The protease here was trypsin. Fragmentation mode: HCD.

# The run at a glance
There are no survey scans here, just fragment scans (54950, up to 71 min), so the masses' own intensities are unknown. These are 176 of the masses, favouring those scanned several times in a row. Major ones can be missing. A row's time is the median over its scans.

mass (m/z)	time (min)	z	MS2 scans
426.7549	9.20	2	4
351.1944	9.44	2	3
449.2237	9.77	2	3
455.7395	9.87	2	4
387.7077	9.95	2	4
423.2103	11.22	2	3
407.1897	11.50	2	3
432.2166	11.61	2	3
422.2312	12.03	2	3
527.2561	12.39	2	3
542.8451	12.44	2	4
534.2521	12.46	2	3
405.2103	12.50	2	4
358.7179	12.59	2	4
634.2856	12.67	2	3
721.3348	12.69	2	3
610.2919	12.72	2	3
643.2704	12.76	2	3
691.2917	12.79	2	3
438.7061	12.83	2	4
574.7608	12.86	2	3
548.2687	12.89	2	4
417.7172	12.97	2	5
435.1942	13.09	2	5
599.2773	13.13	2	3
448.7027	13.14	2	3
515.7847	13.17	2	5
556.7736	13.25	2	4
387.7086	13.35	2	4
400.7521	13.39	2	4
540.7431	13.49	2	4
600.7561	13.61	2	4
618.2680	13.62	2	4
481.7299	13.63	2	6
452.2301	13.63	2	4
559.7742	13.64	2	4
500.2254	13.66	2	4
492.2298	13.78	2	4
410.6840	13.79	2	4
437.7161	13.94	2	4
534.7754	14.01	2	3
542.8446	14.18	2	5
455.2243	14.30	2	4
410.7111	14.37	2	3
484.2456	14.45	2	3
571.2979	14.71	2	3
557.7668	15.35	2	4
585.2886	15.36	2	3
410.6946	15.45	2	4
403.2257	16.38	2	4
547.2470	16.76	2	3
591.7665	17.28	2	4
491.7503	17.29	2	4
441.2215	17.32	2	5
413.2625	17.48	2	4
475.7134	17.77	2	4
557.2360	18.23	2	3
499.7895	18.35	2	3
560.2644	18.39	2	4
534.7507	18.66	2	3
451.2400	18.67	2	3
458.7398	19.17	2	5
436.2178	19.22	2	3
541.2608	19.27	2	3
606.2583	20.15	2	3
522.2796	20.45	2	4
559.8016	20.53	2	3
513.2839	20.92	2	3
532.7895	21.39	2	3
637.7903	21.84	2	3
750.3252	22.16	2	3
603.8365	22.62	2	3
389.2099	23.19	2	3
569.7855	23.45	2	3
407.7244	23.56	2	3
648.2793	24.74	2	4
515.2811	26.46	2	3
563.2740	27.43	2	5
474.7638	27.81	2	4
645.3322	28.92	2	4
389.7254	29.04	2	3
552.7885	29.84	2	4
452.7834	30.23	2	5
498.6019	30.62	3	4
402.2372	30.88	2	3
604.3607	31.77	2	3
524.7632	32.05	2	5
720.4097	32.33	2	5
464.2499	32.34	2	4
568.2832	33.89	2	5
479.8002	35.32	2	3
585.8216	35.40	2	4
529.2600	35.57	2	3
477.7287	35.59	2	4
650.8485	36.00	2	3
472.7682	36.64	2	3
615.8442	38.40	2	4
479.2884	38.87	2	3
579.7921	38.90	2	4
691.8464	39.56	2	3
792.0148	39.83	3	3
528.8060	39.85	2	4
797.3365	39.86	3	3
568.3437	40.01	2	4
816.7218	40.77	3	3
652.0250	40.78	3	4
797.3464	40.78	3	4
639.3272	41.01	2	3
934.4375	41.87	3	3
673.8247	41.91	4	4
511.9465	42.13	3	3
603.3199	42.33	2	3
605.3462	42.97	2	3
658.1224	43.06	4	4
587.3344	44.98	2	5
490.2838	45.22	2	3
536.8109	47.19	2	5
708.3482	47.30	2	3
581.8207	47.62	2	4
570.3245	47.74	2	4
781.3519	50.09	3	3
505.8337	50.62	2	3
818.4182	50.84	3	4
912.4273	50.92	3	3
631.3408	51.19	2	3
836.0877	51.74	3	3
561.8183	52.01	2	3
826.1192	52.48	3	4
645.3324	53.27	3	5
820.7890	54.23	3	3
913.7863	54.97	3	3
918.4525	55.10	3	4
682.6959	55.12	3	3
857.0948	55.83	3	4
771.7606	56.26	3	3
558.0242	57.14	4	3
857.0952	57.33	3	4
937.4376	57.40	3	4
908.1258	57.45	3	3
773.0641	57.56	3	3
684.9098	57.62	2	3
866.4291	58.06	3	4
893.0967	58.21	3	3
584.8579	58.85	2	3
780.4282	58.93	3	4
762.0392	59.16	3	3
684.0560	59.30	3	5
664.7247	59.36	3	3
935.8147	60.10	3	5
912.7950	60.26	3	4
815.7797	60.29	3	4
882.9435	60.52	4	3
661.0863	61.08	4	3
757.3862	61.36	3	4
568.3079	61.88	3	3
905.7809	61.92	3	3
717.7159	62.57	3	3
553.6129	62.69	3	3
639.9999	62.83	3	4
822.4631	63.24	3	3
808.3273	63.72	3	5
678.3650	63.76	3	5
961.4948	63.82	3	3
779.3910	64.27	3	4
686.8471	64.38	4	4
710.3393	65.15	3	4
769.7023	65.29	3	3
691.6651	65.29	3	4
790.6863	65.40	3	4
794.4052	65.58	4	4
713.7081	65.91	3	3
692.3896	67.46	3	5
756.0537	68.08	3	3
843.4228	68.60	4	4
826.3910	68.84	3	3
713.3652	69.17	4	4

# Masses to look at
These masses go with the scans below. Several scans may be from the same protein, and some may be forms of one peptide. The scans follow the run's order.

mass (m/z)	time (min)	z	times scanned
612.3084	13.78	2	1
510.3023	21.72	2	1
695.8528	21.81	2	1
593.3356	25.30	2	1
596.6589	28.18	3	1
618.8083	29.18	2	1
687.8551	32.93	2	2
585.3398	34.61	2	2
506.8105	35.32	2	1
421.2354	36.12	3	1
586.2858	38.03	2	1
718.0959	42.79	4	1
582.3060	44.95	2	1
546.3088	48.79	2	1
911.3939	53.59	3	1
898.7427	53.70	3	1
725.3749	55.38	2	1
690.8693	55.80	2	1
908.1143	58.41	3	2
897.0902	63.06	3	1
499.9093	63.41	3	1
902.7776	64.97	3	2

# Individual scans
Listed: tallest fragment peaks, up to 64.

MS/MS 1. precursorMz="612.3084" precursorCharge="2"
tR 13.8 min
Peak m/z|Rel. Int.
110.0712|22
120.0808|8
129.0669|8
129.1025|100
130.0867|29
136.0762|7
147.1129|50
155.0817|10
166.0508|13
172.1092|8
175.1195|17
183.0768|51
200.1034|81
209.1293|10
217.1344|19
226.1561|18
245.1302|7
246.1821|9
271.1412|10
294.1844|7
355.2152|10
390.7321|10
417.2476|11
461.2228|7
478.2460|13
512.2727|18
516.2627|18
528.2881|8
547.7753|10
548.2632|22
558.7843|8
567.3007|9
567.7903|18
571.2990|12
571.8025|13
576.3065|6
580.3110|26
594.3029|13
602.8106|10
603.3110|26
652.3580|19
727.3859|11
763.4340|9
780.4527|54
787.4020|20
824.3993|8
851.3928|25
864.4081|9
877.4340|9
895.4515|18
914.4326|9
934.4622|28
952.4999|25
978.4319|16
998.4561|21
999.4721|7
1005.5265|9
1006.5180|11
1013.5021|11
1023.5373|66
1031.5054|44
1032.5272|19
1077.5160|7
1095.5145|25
Candidates: {"KPFGTM[+15.9949]EGNVK": "almost certain, 99%"}
Marked peaks: 120.08 [imm. F], 129.10 [y1-H2O], 130.09 [y1-NH3], 147.11 [y1], 209.13 [b2-NH3], 226.16 [b2], 246.18 [y2], 271.14 [internal GNV], 355.22 [b3-H2O], 417.25 [y4], 516.26 [y10-CH4SO(2+)], 528.29 [y5-H2O], 548.26 [y10(2+)], 580.31 [precursor-CH4SO(2+)], 603.31 [precursor-H2O(2+)], 787.40 [y8-CH4SO], 851.39 [y8], 864.41 [b8], 934.46 [y9-CH4SO], 978.43 [b9], 998.46 [y9], 1013.50 [b10-CH4SO], 1077.52 [b10], 1095.51 [y10]

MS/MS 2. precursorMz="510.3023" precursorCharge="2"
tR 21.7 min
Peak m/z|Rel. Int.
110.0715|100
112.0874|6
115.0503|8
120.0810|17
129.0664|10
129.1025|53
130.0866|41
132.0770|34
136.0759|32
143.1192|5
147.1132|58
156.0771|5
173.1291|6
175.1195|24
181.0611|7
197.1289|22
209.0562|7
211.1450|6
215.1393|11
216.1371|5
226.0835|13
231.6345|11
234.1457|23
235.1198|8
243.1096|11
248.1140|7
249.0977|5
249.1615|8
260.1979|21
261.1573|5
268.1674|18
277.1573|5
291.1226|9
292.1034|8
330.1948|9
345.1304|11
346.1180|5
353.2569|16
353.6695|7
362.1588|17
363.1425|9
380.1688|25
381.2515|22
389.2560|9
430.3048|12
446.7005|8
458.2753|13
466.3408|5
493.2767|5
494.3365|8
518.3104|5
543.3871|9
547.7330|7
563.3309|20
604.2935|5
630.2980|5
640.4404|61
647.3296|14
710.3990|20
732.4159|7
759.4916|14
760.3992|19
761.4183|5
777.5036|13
Candidates: {"NQHPLGILK": "almost certain, 99%"}
Marked peaks: 110.07 [imm. H], 129.10 [y1-H2O], 130.09 [y1-NH3], 147.11 [y1], 211.15 [internal PL], 226.08 [b2-NH3], 235.12 [internal HP], 243.11 [b2], 260.20 [y2], 268.17 [internal PLG], 362.16 [b3-H2O], 363.14 [b3-NH3], 380.17 [b3], 381.25 [internal PLGI], 389.26 [y7(2+)], 430.30 [y4], 494.34 [internal PLGIL], 543.39 [y5], 630.30 [b6-NH3], 640.44 [y6], 647.33 [b6], 777.50 [y7]

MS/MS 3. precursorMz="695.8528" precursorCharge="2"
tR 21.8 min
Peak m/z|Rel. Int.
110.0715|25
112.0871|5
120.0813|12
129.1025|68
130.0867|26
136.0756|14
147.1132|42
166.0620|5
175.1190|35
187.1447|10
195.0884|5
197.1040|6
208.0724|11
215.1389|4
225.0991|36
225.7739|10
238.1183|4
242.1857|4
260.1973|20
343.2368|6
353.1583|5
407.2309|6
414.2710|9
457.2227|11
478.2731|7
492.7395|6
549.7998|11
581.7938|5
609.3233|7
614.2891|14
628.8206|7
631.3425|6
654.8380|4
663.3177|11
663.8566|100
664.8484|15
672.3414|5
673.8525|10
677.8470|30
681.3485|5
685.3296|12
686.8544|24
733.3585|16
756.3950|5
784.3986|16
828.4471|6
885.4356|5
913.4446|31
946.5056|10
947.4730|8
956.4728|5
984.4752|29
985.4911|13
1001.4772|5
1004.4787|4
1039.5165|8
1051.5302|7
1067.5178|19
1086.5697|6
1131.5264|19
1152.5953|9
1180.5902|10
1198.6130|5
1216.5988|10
Candidates: {"IDRNDAVEAM[+15.9949]LK": "almost certain, 99%"}
Marked peaks: 112.09 [imm. R-NH3], 129.10 [y1-H2O], 130.09 [y1-NH3], 147.11 [y1], 242.19 [y2-H2O], 260.20 [y2], 343.24 [y3-CH4SO], 407.23 [y3], 414.27 [y4-CH4SO], 457.22 [b8(2+)], 478.27 [y4], 492.74 [b9(2+)], 549.80 [y10-CH4SO(2+)], 581.79 [y10(2+)], 614.29 [b5], 663.86 [precursor-CH4SO(2+)], 685.33 [b6], 686.85 [precursor-H2O(2+)], 784.40 [b7], 828.45 [y8-CH4SO], 913.44 [b8], 984.48 [b9], 1067.52 [b10-CH4SO], 1131.53 [b10], 1180.59 [b11-CH4SO]

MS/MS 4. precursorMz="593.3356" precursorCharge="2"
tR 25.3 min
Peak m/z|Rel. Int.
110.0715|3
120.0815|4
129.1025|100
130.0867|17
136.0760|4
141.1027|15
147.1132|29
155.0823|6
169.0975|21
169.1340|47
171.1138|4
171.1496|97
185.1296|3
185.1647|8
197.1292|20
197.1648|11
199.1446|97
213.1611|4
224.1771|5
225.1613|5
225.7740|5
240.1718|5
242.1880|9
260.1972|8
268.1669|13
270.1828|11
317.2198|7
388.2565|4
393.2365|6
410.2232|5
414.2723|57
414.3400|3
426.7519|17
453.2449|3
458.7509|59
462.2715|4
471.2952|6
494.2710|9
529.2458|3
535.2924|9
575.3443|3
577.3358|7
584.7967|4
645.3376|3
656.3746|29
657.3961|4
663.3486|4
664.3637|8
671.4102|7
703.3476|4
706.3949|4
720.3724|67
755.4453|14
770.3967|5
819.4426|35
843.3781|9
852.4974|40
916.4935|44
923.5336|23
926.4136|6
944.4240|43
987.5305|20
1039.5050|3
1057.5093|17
Candidates: {"VVAPVGQM[+15.9949]QLK": "almost certain, 99%"}
Marked peaks: 129.10 [y1-H2O], 130.09 [y1-NH3], 141.10 [internal AP-CO], 147.11 [y1], 169.10 [internal AP], 169.13 [internal PV-CO], 171.11 [internal VA], 171.15 [a2], 197.13 [internal PV], 199.14 [b2], 242.19 [a3], 260.20 [y2], 268.17 [internal VAP], 270.18 [b3], 388.26 [y3], 410.22 [y7(2+)], 426.75 [y8-CH4SO(2+)], 458.75 [y8(2+)], 462.27 [y9-CH4SO(2+)], 471.30 [y4-CH4SO], 494.27 [y9(2+)], 529.25 [internal PVGQM[+15.9949]], 535.29 [y4], 656.37 [y6-CH4SO], 663.35 [y5], 703.35 [y6-NH3], 720.37 [y6], 755.45 [y7-CH4SO], 819.44 [y7], 852.50 [y8-CH4SO], 916.49 [y8], 923.53 [y9-CH4SO], 987.53 [y9]

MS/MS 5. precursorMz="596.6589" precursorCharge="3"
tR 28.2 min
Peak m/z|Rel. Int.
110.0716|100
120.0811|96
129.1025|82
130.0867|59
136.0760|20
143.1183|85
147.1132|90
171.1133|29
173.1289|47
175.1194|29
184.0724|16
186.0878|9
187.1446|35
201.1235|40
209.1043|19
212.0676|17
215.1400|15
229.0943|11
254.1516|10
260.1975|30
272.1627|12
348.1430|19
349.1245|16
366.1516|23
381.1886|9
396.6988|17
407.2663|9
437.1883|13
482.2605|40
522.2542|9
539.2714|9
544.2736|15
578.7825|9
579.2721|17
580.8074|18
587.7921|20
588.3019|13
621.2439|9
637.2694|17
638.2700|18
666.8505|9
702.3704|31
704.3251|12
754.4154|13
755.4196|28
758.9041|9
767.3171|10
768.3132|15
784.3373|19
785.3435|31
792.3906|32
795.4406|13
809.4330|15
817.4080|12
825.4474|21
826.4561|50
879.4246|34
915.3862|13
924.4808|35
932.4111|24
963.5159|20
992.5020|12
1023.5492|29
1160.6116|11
Candidates: {"GITIATAHVEYETVKR": "almost certain, 99%"}
Marked peaks: 110.07 [imm. H], 136.08 [imm. Y], 143.12 [a2], 171.11 [b2], 175.12 [y1], 254.15 [b3-H2O], 272.16 [b3], 381.19 [internal ATAH], 580.81 [y9(2+)], 666.85 [y11(2+)], 702.37 [y12(2+)], 758.90 [y13(2+)], 795.44 [y6], 809.43 [y14(2+)], 924.48 [y7], 1023.55 [y8], 1160.61 [y9]
Likely co-fragmented peptide: NNHAAEFFLK, charge 2, m/z 595.80; its peaks: 147.11 [y1], 229.09 [b2], 260.20 [y2], 366.15 [b3], 407.27 [y3], 437.19 [b4], 637.27 [b6], 754.42 [y6], 784.34 [b7], 825.45 [y7]

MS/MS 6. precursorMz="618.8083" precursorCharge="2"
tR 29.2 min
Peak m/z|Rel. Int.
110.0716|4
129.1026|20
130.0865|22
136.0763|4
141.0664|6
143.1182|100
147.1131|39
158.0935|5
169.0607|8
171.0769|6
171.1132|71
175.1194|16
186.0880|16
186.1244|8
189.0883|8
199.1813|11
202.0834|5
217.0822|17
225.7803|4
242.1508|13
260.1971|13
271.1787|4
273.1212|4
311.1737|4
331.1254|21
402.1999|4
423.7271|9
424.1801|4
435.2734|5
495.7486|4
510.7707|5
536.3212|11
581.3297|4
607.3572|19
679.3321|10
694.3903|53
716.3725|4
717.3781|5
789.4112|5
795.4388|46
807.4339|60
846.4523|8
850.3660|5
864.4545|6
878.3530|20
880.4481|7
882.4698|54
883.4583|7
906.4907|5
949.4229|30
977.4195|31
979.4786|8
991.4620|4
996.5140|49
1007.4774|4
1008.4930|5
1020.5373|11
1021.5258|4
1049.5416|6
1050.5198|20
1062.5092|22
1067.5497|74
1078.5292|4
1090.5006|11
Candidates: {"TDNVPEEAVIK, carrying a sodium ion in place of a proton (+21.982 Da) at an undetermined site": "highly likely, 90%"}
Marked peaks: 129.10 [y1-H2O], 130.09 [y1-NH3], 147.11 [y1], 189.09 [a2], 217.08 [b2], 260.20 [y2], 311.17 [internal NVP], 331.13 [b3], 510.77 [y9(2+)], 581.33 [y5], 789.41 [y7-H2O], 878.35 [b8], 906.49 [y8], 949.42 [a9], 977.42 [b9], 1020.54 [y9], 1062.51 [a10], 1090.50 [b10]

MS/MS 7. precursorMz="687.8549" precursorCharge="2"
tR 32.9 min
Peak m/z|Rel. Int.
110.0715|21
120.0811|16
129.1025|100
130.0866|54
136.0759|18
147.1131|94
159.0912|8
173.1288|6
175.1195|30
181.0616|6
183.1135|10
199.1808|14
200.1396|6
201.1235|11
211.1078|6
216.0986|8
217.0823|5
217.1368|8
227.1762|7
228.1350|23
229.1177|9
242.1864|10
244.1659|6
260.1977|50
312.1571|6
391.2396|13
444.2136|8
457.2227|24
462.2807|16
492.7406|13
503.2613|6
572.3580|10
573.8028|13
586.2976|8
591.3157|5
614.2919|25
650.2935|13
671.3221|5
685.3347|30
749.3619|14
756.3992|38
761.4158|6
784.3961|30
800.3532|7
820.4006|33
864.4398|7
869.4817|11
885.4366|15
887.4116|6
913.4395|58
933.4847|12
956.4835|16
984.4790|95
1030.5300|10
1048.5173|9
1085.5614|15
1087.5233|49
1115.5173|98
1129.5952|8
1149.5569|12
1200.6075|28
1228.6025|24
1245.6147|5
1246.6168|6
Compared with scan 3, the neutral mass is about 16.00 Da lighter. The peaks in common include scan 3's b6, b7, b8, b8(2+), b9, b9(2+), y1 and y2. Moved by the same mass, divided by the ion's charge: that scan's b10 to 1115.52, y3 to 391.24, y4 to 462.28, y10(2+) to 573.80.
Candidates: {"IDRNDAVEAMLK": "almost certain, 99%"}
Marked peaks: 129.10 [y1-H2O], 130.09 [y1-NH3], 147.11 [y1], 201.12 [a2], 211.11 [b2-H2O], 229.12 [b2], 242.19 [y2-H2O], 260.20 [y2], 391.24 [y3], 457.22 [b8(2+)], 462.28 [y4], 492.74 [b9(2+)], 573.80 [y10(2+)], 586.30 [a5], 591.32 [y5], 614.29 [b5], 685.33 [b6], 756.40 [a7], 761.42 [y7], 784.40 [b7], 913.44 [b8], 956.48 [a9], 984.48 [b9], 1087.52 [a10], 1115.52 [b10], 1200.61 [a11], 1228.60 [b11]
Likely co-fragmented peptide: LNTDIAVM[+15.9949]NVDR, charge 2, m/z 688.85; its peaks: 175.12 [y1], 228.14 [b2], 444.21 [b4], 503.26 [y4], 650.29 [y5], 749.36 [y6], 820.40 [y7], 933.48 [y8], 1048.52 [y9], 1149.56 [y10]

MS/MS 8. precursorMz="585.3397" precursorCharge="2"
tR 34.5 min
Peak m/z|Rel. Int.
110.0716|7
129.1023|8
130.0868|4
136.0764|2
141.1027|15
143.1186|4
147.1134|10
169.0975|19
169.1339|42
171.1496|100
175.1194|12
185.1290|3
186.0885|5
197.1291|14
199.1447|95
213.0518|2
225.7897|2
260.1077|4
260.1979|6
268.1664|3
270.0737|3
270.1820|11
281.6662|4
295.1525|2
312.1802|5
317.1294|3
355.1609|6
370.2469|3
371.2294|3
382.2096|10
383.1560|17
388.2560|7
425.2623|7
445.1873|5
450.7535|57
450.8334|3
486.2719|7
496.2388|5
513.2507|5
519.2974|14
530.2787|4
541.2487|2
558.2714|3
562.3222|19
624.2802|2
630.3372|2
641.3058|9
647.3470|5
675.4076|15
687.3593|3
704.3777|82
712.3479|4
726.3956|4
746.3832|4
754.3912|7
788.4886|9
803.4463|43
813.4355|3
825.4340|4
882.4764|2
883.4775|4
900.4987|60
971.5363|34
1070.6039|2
Relative to scan 4, the neutral mass is about 15.99 Da lighter. Recurring here: that scan's b2, b3, y1, y2 and y3. Moved by the same mass, divided by the ion's charge: scan 4's y4 to 519.30, y6 to 704.38, y7 to 803.45, y8 to 900.50, y8(2+) to 450.75.
Candidates: {"VVAPVGQMQLK": "almost certain, 99%"}
Marked peaks: 129.10 [y1-H2O], 130.09 [y1-NH3], 141.10 [internal AP-CO], 147.11 [y1], 169.10 [internal AP], 169.13 [internal PV-CO], 171.15 [a2], 186.09 [internal GQ], 197.13 [internal PV], 199.14 [b2], 260.11 [internal QM], 260.20 [y2], 268.17 [internal VAP], 270.18 [b3], 317.13 [internal GQM], 370.25 [y3-H2O], 371.23 [y3-NH3], 382.21 [internal PVGQ], 388.26 [y3], 445.19 [internal GQMQ], 450.75 [y8(2+)], 486.27 [y9(2+)], 513.25 [internal PVGQM], 519.30 [y4], 641.31 [internal PVGQMQ], 704.38 [y6], 803.45 [y7], 883.48 [y8-NH3], 900.50 [y8], 971.54 [y9], 1070.60 [y10]

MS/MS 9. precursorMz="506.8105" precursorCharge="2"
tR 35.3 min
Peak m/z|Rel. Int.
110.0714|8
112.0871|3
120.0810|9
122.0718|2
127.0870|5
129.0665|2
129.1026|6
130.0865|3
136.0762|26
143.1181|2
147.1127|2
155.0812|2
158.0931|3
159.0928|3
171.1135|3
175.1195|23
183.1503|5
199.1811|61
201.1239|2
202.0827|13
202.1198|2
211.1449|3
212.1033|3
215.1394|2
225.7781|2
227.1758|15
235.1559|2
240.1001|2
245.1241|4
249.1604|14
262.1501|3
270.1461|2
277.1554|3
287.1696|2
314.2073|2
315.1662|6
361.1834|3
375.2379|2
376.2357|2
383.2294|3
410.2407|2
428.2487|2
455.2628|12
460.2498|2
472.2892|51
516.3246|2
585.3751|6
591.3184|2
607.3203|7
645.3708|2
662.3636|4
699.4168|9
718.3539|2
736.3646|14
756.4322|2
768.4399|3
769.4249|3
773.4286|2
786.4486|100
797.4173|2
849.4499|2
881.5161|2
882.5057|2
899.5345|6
Candidates: {"ILSNIPISR": "about even, 45%", "LISNIPISR": "less likely, 25%", "IISNIPISR": "less likely, 25%"}
I/L variants: identical fragment masses.
Marked peaks, taking the likeliest candidate: 112.09 [imm. R-NH3], 158.09 [y1-NH3], 175.12 [y1], 183.15 [internal IP-CO], 199.18 [a2], 201.12 [internal LS], 202.08 [internal SN], 211.14 [internal IP], 227.18 [b2], 245.12 [y2-NH3], 262.15 [y2], 314.21 [b3], 315.17 [internal LSN], 375.24 [y3], 410.24 [b4-H2O], 428.25 [b4], 455.26 [y4-NH3], 472.29 [y4], 585.38 [y5], 699.42 [y6], 768.44 [y7-H2O], 769.42 [y7-NH3], 786.45 [y7], 881.52 [y8-H2O], 882.51 [y8-NH3], 899.53 [y8]

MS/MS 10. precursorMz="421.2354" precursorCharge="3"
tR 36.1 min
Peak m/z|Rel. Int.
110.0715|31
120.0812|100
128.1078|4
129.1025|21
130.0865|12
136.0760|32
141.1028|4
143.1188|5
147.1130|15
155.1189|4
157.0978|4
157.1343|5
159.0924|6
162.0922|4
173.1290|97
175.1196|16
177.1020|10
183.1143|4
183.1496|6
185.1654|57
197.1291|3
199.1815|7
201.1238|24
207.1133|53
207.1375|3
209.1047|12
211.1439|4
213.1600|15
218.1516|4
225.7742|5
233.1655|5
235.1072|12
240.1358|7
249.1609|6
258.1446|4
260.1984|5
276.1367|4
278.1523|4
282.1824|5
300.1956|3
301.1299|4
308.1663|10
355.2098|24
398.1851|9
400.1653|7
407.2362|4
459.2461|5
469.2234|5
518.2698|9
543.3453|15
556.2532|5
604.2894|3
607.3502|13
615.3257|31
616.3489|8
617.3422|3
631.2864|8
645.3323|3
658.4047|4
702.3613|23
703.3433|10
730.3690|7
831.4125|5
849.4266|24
Candidates: {"VLSLFSPYHAK": "almost certain, 99%"}
Marked peaks: 110.07 [imm. H], 120.08 [imm. F], 129.10 [y1-H2O], 130.09 [y1-NH3], 136.08 [imm. Y], 147.11 [y1], 185.17 [a2], 201.12 [y2-NH3], 207.11 [internal FS-CO], 209.10 [internal HA], 213.16 [b2], 218.15 [y2], 235.11 [internal FS], 282.18 [b3-H2O], 300.20 [b3], 301.13 [internal YH], 308.17 [y5(2+)], 355.21 [y3], 398.19 [internal PYH], 469.22 [internal PYHA], 518.27 [y4], 615.33 [y5], 702.36 [y6], 831.41 [y7-H2O], 849.43 [y7]

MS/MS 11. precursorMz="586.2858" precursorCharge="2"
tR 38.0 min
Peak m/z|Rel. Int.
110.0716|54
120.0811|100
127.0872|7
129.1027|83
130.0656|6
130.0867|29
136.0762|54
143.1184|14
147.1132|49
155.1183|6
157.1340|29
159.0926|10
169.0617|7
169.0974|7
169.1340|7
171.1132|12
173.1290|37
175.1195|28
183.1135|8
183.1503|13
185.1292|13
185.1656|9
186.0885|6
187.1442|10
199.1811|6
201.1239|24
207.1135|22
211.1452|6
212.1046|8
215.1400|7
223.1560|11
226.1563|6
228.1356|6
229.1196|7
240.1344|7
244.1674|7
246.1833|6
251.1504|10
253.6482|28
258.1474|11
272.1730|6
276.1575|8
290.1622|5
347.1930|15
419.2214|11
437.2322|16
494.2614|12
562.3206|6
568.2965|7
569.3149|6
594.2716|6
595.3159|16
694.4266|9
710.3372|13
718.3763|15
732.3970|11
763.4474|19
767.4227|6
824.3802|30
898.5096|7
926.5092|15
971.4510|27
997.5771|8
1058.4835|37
Candidates: {"ISFNDTFAEK": "almost certain, 99%"}
Marked peaks: 120.08 [imm. F], 129.10 [y1-H2O], 130.09 [y1-NH3], 147.11 [y1], 173.13 [a2], 183.11 [b2-H2O], 201.12 [b2], 258.15 [y2-H2O], 276.16 [y2], 347.19 [y3], 494.26 [y4], 595.32 [y5], 710.34 [y6], 824.38 [y7], 971.45 [y8], 1058.48 [y9]

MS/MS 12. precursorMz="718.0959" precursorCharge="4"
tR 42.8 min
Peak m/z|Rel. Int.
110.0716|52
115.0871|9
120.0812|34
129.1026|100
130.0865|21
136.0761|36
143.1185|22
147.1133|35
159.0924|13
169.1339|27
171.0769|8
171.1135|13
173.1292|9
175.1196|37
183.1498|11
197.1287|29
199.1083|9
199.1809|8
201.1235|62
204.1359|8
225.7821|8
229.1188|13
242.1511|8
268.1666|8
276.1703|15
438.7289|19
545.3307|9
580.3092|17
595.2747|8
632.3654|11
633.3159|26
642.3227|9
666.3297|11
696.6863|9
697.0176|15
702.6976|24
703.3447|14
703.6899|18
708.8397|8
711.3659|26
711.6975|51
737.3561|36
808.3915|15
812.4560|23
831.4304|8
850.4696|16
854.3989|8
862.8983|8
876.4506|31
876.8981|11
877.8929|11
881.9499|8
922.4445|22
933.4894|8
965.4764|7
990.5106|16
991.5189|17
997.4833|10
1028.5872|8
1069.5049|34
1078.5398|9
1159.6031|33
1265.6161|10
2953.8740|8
Candidates: {"DLSM[+15.9949]NKFDWDHPLHLQPM[+15.9949]SPTTVK": "less likely, 30%", "DLSMNKFDW[+15.9949]DHPLHLQPM[+15.9949]SPTTVK": "less likely, 5%"}
The doubt is over which residue is modified.
Marked peaks, taking the likeliest candidate: 110.07 [imm. H], 120.08 [imm. F], 129.10 [y1-H2O], 130.09 [y1-NH3], 147.11 [y1], 159.09 [imm. W], 201.12 [a2], 229.12 [b2], 438.73 [y8(2+)], 545.33 [y5], 632.37 [y6], 812.46 [y8-CH4SO], 876.45 [y8], 876.90 [b14(2+)]

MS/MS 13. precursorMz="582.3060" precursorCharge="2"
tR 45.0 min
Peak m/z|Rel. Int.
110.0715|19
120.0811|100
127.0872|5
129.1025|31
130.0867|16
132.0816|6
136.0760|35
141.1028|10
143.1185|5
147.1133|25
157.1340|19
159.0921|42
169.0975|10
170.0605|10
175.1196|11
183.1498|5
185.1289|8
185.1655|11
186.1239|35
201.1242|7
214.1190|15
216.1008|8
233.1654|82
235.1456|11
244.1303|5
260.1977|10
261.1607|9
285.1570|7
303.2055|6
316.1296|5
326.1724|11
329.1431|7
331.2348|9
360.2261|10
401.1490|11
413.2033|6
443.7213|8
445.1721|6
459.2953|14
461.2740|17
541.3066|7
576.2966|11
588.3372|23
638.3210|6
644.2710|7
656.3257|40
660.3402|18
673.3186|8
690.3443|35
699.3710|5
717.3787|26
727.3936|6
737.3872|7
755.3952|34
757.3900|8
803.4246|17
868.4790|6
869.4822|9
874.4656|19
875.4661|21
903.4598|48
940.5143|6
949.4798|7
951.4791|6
Candidates: {"FIWEEGAAIK": "almost certain, 99%"}
Marked peaks: 120.08 [imm. F], 129.10 [y1-H2O], 130.09 [y1-NH3], 147.11 [y1], 159.09 [imm. W], 233.17 [a2], 260.20 [y2], 261.16 [b2], 331.23 [y3], 443.72 [y8-NH3(2+)], 445.17 [internal WEE], 459.30 [y5], 588.34 [y6], 699.37 [y7-H2O], 717.38 [y7], 903.46 [y8]

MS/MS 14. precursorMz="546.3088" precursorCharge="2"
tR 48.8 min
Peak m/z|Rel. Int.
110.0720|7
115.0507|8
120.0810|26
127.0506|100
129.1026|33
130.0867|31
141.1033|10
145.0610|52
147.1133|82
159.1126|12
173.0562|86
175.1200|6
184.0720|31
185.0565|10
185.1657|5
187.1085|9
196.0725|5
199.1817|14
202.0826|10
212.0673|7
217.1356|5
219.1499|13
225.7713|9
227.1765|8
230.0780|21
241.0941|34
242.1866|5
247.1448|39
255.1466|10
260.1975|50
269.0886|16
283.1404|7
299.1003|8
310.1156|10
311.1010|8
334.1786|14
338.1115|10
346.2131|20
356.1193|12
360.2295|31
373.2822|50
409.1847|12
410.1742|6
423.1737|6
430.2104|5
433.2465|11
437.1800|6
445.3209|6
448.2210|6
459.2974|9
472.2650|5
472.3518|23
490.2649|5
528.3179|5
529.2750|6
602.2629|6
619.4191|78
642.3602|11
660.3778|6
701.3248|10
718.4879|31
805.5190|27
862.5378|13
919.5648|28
Candidates: {"GDGGSVFVLIK": "almost certain, 99%"}
Marked peaks: 115.05 [internal GG], 120.08 [imm. F], 129.10 [y1-H2O], 130.09 [y1-NH3], 145.06 [a2], 147.11 [y1], 159.11 [internal SV-CO], 173.06 [b2], 187.11 [internal SV], 199.18 [internal LI-CO], 202.08 [a3], 212.07 [b3-H2O], 219.15 [internal VF-CO], 227.18 [internal LI], 230.08 [b3], 242.19 [y2-H2O], 247.14 [internal VF], 260.20 [y2], 269.09 [b4-H2O], 334.18 [internal SVF], 346.21 [internal VFV], 356.12 [b5-H2O], 360.23 [internal FVL], 373.28 [y3], 433.25 [internal SVFV], 459.30 [internal VFVL], 472.35 [y4], 602.26 [b7-H2O], 619.42 [y5], 701.32 [b8-H2O], 718.49 [y6], 805.52 [y7], 862.54 [y8], 919.56 [y9]

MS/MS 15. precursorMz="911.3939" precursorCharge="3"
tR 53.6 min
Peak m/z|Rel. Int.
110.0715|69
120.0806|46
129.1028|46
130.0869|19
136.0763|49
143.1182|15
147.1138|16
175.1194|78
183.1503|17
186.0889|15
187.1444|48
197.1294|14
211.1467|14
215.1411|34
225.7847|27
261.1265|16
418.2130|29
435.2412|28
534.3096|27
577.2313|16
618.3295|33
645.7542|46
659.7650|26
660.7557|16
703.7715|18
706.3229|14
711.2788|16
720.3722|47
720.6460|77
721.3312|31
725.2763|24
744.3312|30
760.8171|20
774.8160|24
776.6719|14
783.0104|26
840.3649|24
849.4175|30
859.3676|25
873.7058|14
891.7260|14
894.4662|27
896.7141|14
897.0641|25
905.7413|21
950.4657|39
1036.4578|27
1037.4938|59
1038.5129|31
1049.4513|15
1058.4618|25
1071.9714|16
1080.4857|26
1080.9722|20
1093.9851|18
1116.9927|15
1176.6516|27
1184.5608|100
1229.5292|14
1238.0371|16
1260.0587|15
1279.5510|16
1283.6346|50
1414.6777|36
Candidates: {"ITGDDAPGETWHMVFSTEGEVPYR and a potassium ion in place of a proton (+37.956 Da), position not fixed by the fragments": "highly likely, 90%"}
Marked peaks: 110.07 [imm. H], 120.08 [imm. F], 136.08 [imm. Y], 175.12 [y1], 187.14 [a2], 197.13 [b2-H2O], 215.14 [b2], 261.13 [internal PY], 418.21 [y3-NH3], 435.24 [y3], 534.31 [y4], 659.77 [b12(2+)], 720.37 [y6], 725.28 [b13(2+)], 774.82 [b14(2+)], 849.42 [y7], 873.71 [y23(3+)], 905.74 [precursor-NH3(3+)], 950.47 [y8], 1037.49 [y9], 1071.97 [y18-NH3(2+)], 1080.49 [y18(2+)], 1184.56 [y10], 1279.55 [b23(2+)], 1283.63 [y11], 1414.68 [y12]

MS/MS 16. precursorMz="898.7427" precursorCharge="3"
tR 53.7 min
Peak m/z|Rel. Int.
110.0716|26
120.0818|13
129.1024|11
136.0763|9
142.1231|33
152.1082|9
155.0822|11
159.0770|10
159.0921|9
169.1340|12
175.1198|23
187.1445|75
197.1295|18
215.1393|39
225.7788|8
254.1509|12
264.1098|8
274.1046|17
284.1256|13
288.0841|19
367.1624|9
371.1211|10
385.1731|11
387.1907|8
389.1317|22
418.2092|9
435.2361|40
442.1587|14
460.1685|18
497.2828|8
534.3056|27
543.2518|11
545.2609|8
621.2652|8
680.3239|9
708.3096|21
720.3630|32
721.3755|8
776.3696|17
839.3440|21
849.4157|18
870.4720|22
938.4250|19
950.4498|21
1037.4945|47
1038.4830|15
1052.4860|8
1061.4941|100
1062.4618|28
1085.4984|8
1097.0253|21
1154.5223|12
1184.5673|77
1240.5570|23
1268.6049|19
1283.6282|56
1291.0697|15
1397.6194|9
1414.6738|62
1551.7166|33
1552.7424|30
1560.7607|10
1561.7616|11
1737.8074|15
Against scan 15, the neutral mass is about 37.95 Da lighter. Recurring here: scan 15's y4, y6, y7, y8, y9, y10, y11 and y12. Moved by the same mass, divided by the ion's charge: that scan's y18(2+) to 1061.49.
Candidates: {"ITGDDAPGETWHMVFSTEGEVPYR": "almost certain, 99%"}
Marked peaks: 110.07 [imm. H], 120.08 [imm. F], 136.08 [imm. Y], 155.08 [internal PG], 159.08 [internal TG], 159.09 [imm. W], 175.12 [y1], 187.14 [a2], 197.13 [b2-H2O], 215.14 [b2], 254.15 [b3-H2O], 274.10 [internal TGD], 284.13 [internal DAP], 288.08 [internal GDD], 385.17 [internal PGET], 387.19 [b4], 389.13 [internal TGDD], 418.21 [y3-NH3], 435.24 [y3], 534.31 [y4], 708.31 [internal PGETWH], 720.36 [y6], 776.37 [y13(2+)], 849.42 [y7], 950.45 [y8], 1037.49 [y9], 1052.49 [y18-H2O(2+)], 1061.49 [y18(2+)], 1097.03 [y19(2+)], 1154.52 [y20(2+)], 1184.57 [y10], 1240.56 [y22(2+)], 1283.63 [y11], 1291.07 [y23(2+)], 1414.67 [y12], 1551.72 [y13], 1737.81 [y14]

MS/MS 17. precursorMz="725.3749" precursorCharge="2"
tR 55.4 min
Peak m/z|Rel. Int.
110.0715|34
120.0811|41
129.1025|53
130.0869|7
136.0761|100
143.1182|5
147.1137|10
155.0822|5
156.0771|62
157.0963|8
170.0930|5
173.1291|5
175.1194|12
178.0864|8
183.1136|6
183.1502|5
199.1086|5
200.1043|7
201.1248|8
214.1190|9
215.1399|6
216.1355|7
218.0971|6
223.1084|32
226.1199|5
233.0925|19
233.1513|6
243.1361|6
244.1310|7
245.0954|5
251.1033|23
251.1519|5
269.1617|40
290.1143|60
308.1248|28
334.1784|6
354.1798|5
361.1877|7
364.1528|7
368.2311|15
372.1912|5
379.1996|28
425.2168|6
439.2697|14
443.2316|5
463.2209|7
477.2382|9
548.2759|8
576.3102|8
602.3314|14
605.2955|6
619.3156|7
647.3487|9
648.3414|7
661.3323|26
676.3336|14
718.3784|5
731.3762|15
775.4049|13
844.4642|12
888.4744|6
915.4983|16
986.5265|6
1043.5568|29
Candidates: {"YSGVGAAIEYAVLH": "almost certain, 99%"}
Marked peaks: 110.07 [imm. H], 129.10 [internal GV-CO], 136.08 [imm. Y], 156.08 [y1], 157.10 [internal GV], 200.10 [internal GAA], 214.12 [internal GVG], 215.14 [internal IE-CO], 223.11 [a2], 226.12 [internal SGV-H2O], 233.09 [b2-H2O], 243.14 [internal IE], 244.13 [internal SGV], 251.10 [b2], 251.15 [y2-H2O], 269.16 [y2], 290.11 [b3-H2O], 308.12 [b3], 334.18 [internal YAV], 364.15 [internal EYA], 368.23 [y3], 439.27 [y4], 463.22 [internal EYAV], 477.24 [internal AIEY], 602.33 [y5], 731.38 [y6], 844.46 [y7], 915.50 [y8], 986.53 [y9], 1043.56 [y10]

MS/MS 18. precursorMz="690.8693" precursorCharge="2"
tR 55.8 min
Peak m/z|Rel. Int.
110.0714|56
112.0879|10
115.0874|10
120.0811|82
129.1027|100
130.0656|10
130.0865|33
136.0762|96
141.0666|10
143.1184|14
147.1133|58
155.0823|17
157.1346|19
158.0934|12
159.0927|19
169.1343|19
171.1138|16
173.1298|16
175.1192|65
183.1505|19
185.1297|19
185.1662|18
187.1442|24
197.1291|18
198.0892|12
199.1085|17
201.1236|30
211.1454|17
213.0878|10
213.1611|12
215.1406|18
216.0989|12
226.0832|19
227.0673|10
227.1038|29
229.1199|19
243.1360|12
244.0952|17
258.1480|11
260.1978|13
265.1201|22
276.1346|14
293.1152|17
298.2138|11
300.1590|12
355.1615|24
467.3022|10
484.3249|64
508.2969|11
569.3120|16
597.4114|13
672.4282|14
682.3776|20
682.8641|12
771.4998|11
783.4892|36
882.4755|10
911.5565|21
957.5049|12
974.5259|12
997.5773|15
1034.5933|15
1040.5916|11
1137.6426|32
Candidates: {"QDPEQWIPVLR": "almost certain, 99%"}
Marked peaks: 112.09 [imm. R-NH3], 158.09 [y1-NH3], 159.09 [imm. W], 175.12 [y1], 216.10 [a2], 226.08 [b2-H2O], 227.07 [b2-NH3], 244.10 [b2], 355.16 [internal PEQ], 467.30 [y4-NH3], 484.32 [y4], 597.41 [y5], 783.49 [y6], 911.56 [y7], 1040.59 [y8], 1137.64 [y9]

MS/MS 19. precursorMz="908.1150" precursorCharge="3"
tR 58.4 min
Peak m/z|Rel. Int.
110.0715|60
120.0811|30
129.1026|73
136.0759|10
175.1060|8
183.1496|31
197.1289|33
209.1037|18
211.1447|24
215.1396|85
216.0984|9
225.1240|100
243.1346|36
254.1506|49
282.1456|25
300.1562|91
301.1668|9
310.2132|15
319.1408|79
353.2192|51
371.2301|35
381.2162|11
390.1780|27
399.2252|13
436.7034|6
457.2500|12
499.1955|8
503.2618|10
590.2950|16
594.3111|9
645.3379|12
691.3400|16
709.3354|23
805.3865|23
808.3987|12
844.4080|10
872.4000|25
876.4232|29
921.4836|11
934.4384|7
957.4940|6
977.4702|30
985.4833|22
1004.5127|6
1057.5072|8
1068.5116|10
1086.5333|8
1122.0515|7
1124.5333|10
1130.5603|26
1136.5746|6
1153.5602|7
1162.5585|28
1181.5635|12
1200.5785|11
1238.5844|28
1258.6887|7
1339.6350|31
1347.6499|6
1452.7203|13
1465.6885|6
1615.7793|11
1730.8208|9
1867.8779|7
Candidates: {"ELGVPIVM[+15.9949]HDYLTGGFTANTSLAHY": "highly likely, 95%"}
Marked peaks: 110.07 [imm. H], 120.08 [imm. F], 136.08 [imm. Y], 183.15 [internal PI-CO], 197.13 [internal VP], 209.10 [internal AH], 211.14 [internal PI], 215.14 [a2], 216.10 [internal NT], 225.12 [b2-H2O], 243.13 [b2], 254.15 [internal GVP], 282.15 [b3-H2O], 300.16 [b3], 310.21 [internal VPI], 319.14 [y2], 371.23 [a4], 381.22 [b4-H2O], 390.18 [y3], 399.23 [b4], 457.25 [internal PIVM[+15.9949]], 499.20 [internal VM[+15.9949]HD], 503.26 [y4], 590.30 [y5], 594.31 [internal PIVM[+15.9949]H], 691.34 [y6], 709.34 [internal PIVM[+15.9949]HD], 805.39 [y7], 808.40 [y15(2+)], 876.42 [y8], 934.44 [y17(2+)], 977.47 [y9], 1124.53 [y10], 1130.56 [y21-CH4SO(2+)], 1153.56 [y21-H2O(2+)], 1162.56 [y21(2+)], 1181.56 [y11], 1238.58 [y12], 1339.64 [y13], 1452.72 [y14], 1615.78 [y15], 1730.82 [y16], 1867.88 [y17]

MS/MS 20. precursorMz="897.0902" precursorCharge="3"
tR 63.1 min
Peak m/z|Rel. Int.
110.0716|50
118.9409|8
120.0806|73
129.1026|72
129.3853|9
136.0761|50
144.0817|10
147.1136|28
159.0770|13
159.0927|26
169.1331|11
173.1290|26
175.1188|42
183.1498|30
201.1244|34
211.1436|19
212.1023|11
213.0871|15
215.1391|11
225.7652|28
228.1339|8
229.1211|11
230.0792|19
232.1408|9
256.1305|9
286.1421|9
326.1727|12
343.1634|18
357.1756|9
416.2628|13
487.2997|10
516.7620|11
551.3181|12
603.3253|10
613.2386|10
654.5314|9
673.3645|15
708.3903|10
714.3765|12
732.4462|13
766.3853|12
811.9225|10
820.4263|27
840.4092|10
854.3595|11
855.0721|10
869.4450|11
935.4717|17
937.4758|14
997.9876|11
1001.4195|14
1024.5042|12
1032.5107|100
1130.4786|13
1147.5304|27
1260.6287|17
Candidates: {"TVPLDGDDSATEEVLDPDFGEAAIGR": "highly likely, 90%"}
Marked peaks: 120.08 [imm. F], 173.13 [a2], 175.12 [y1], 201.12 [b2], 232.14 [y2], 286.14 [internal LDG], 326.17 [internal PLD], 416.26 [y4], 487.30 [y5], 516.76 [y10(2+)], 673.36 [y7], 820.43 [y8], 935.47 [y9], 1032.51 [y10], 1147.53 [y11], 1260.63 [y12]

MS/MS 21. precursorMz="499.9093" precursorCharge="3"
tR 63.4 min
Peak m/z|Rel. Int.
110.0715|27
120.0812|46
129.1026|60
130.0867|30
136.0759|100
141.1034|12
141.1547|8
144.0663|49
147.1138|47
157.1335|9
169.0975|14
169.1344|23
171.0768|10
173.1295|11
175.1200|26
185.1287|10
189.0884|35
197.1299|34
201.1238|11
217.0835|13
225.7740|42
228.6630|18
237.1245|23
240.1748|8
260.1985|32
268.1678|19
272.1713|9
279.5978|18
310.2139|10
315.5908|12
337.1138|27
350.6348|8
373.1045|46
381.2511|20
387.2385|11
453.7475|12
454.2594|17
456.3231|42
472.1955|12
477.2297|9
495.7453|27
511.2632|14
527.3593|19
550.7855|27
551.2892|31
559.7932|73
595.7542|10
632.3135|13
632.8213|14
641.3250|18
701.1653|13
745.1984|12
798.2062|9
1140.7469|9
Candidates: {"DTYPDDLLAPVLK + a calcium ion in place of two protons (+37.947 Da) (site open)": "highly likely, 90%"}
Marked peaks: 129.10 [y1-H2O], 130.09 [y1-NH3], 136.08 [imm. Y], 141.10 [internal AP-CO], 147.11 [y1], 157.13 [internal LA-CO], 169.10 [internal AP], 169.13 [internal PV-CO], 185.13 [internal LA], 189.09 [a2], 197.13 [internal PV], 217.08 [b2], 228.66 [y4(2+)], 260.20 [y2], 268.17 [internal APV], 310.21 [internal PVL], 381.25 [internal LAPV], 453.75 [y8(2+)], 456.32 [y4], 511.26 [y9(2+)], 527.36 [y5], 550.79 [y10-H2O(2+)], 551.29 [y10-NH3(2+)], 559.79 [y10(2+)], 632.31 [y11-H2O(2+)], 632.82 [y11-NH3(2+)], 641.33 [y11(2+)], 745.20 [b6]

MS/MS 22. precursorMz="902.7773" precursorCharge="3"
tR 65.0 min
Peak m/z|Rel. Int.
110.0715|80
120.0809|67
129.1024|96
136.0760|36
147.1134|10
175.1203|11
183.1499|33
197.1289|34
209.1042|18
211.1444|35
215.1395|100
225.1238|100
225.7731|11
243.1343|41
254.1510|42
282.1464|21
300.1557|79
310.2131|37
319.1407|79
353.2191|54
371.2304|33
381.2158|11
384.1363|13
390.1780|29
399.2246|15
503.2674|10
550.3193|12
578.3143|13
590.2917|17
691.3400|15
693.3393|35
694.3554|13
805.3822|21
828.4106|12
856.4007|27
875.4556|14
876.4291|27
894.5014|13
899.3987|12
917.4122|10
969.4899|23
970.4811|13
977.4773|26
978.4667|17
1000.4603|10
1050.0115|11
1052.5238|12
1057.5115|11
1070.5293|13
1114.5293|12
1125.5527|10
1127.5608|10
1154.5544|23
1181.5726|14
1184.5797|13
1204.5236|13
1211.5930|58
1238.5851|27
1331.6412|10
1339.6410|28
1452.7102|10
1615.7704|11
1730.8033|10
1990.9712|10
Compared with scan 19, the neutral mass is about 16.01 Da lighter. The peaks in common include that scan's y8, y9, y11, y12, y13, y14, y15 and y16. Moved by the same mass, divided by the ion's charge: that scan's y21(2+) to 1154.55.
Candidates: {"ELGVPIVMHDYLTGGFTANTSLAHY": "almost certain, 99%"}
Marked peaks: 110.07 [imm. H], 120.08 [imm. F], 136.08 [imm. Y], 183.15 [internal PI-CO], 197.13 [internal VP], 209.10 [internal AH], 211.14 [internal PI], 215.14 [a2], 225.12 [b2-H2O], 243.13 [b2], 254.15 [internal GVP], 282.15 [b3-H2O], 300.16 [b3], 310.21 [internal VPI], 319.14 [y2], 371.23 [a4], 381.22 [b4-H2O], 384.14 [internal MHD], 390.18 [y3], 399.22 [b4], 503.27 [y4], 578.31 [internal PIVMH], 590.29 [y5], 691.34 [y6], 693.34 [internal PIVMHD], 805.38 [y7], 876.43 [y8], 977.48 [y9], 1050.01 [b20-H2O(2+)], 1154.55 [y21(2+)], 1181.57 [y11], 1238.59 [y12], 1339.64 [y13], 1452.71 [y14], 1615.77 [y15], 1730.80 [y16]

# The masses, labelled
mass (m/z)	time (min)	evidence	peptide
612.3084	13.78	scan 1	KPFGTM[+15.9949]EGNVK
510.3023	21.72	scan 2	NQHPLGILK
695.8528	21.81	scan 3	IDRNDAVEAM[+15.9949]LK
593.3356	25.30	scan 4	VVAPVGQM[+15.9949]QLK
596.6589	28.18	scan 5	GITIATAHVEYETVKR
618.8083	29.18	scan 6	TDNVPEEAVIK with a sodium ion in place of a proton (+21.982 Da) (unlocalised)
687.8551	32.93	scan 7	IDRNDAVEAMLK
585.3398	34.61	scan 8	VVAPVGQMQLK
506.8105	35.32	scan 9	ILSNIPISR (I or L uncertain)
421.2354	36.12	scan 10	VLSLFSPYHAK
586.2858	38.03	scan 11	ISFNDTFAEK
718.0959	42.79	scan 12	DLSM[+15.9949]NKFDWDHPLHLQPM[+15.9949]SPTTVK (only a guess)
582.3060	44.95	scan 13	FIWEEGAAIK
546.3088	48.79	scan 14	GDGGSVFVLIK
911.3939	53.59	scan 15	ITGDDAPGETWHMVFSTEGEVPYR plus a potassium ion in place of a proton (+37.956 Da), site not determined
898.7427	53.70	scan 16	ITGDDAPGETWHMVFSTEGEVPYR
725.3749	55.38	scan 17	YSGVGAAIEYAVLH
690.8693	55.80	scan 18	QDPEQWIPVLR
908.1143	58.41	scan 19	ELGVPIVM[+15.9949]HDYLTGGFTANTSLAHY
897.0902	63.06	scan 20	TVPLDGDDSATEEVLDPDFGEAAIGR
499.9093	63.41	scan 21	DTYPDDLLAPVLK with a calcium ion in place of two protons (+37.947 Da) (unlocalised)
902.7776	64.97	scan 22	ELGVPIVMHDYLTGGFTANTSLAHY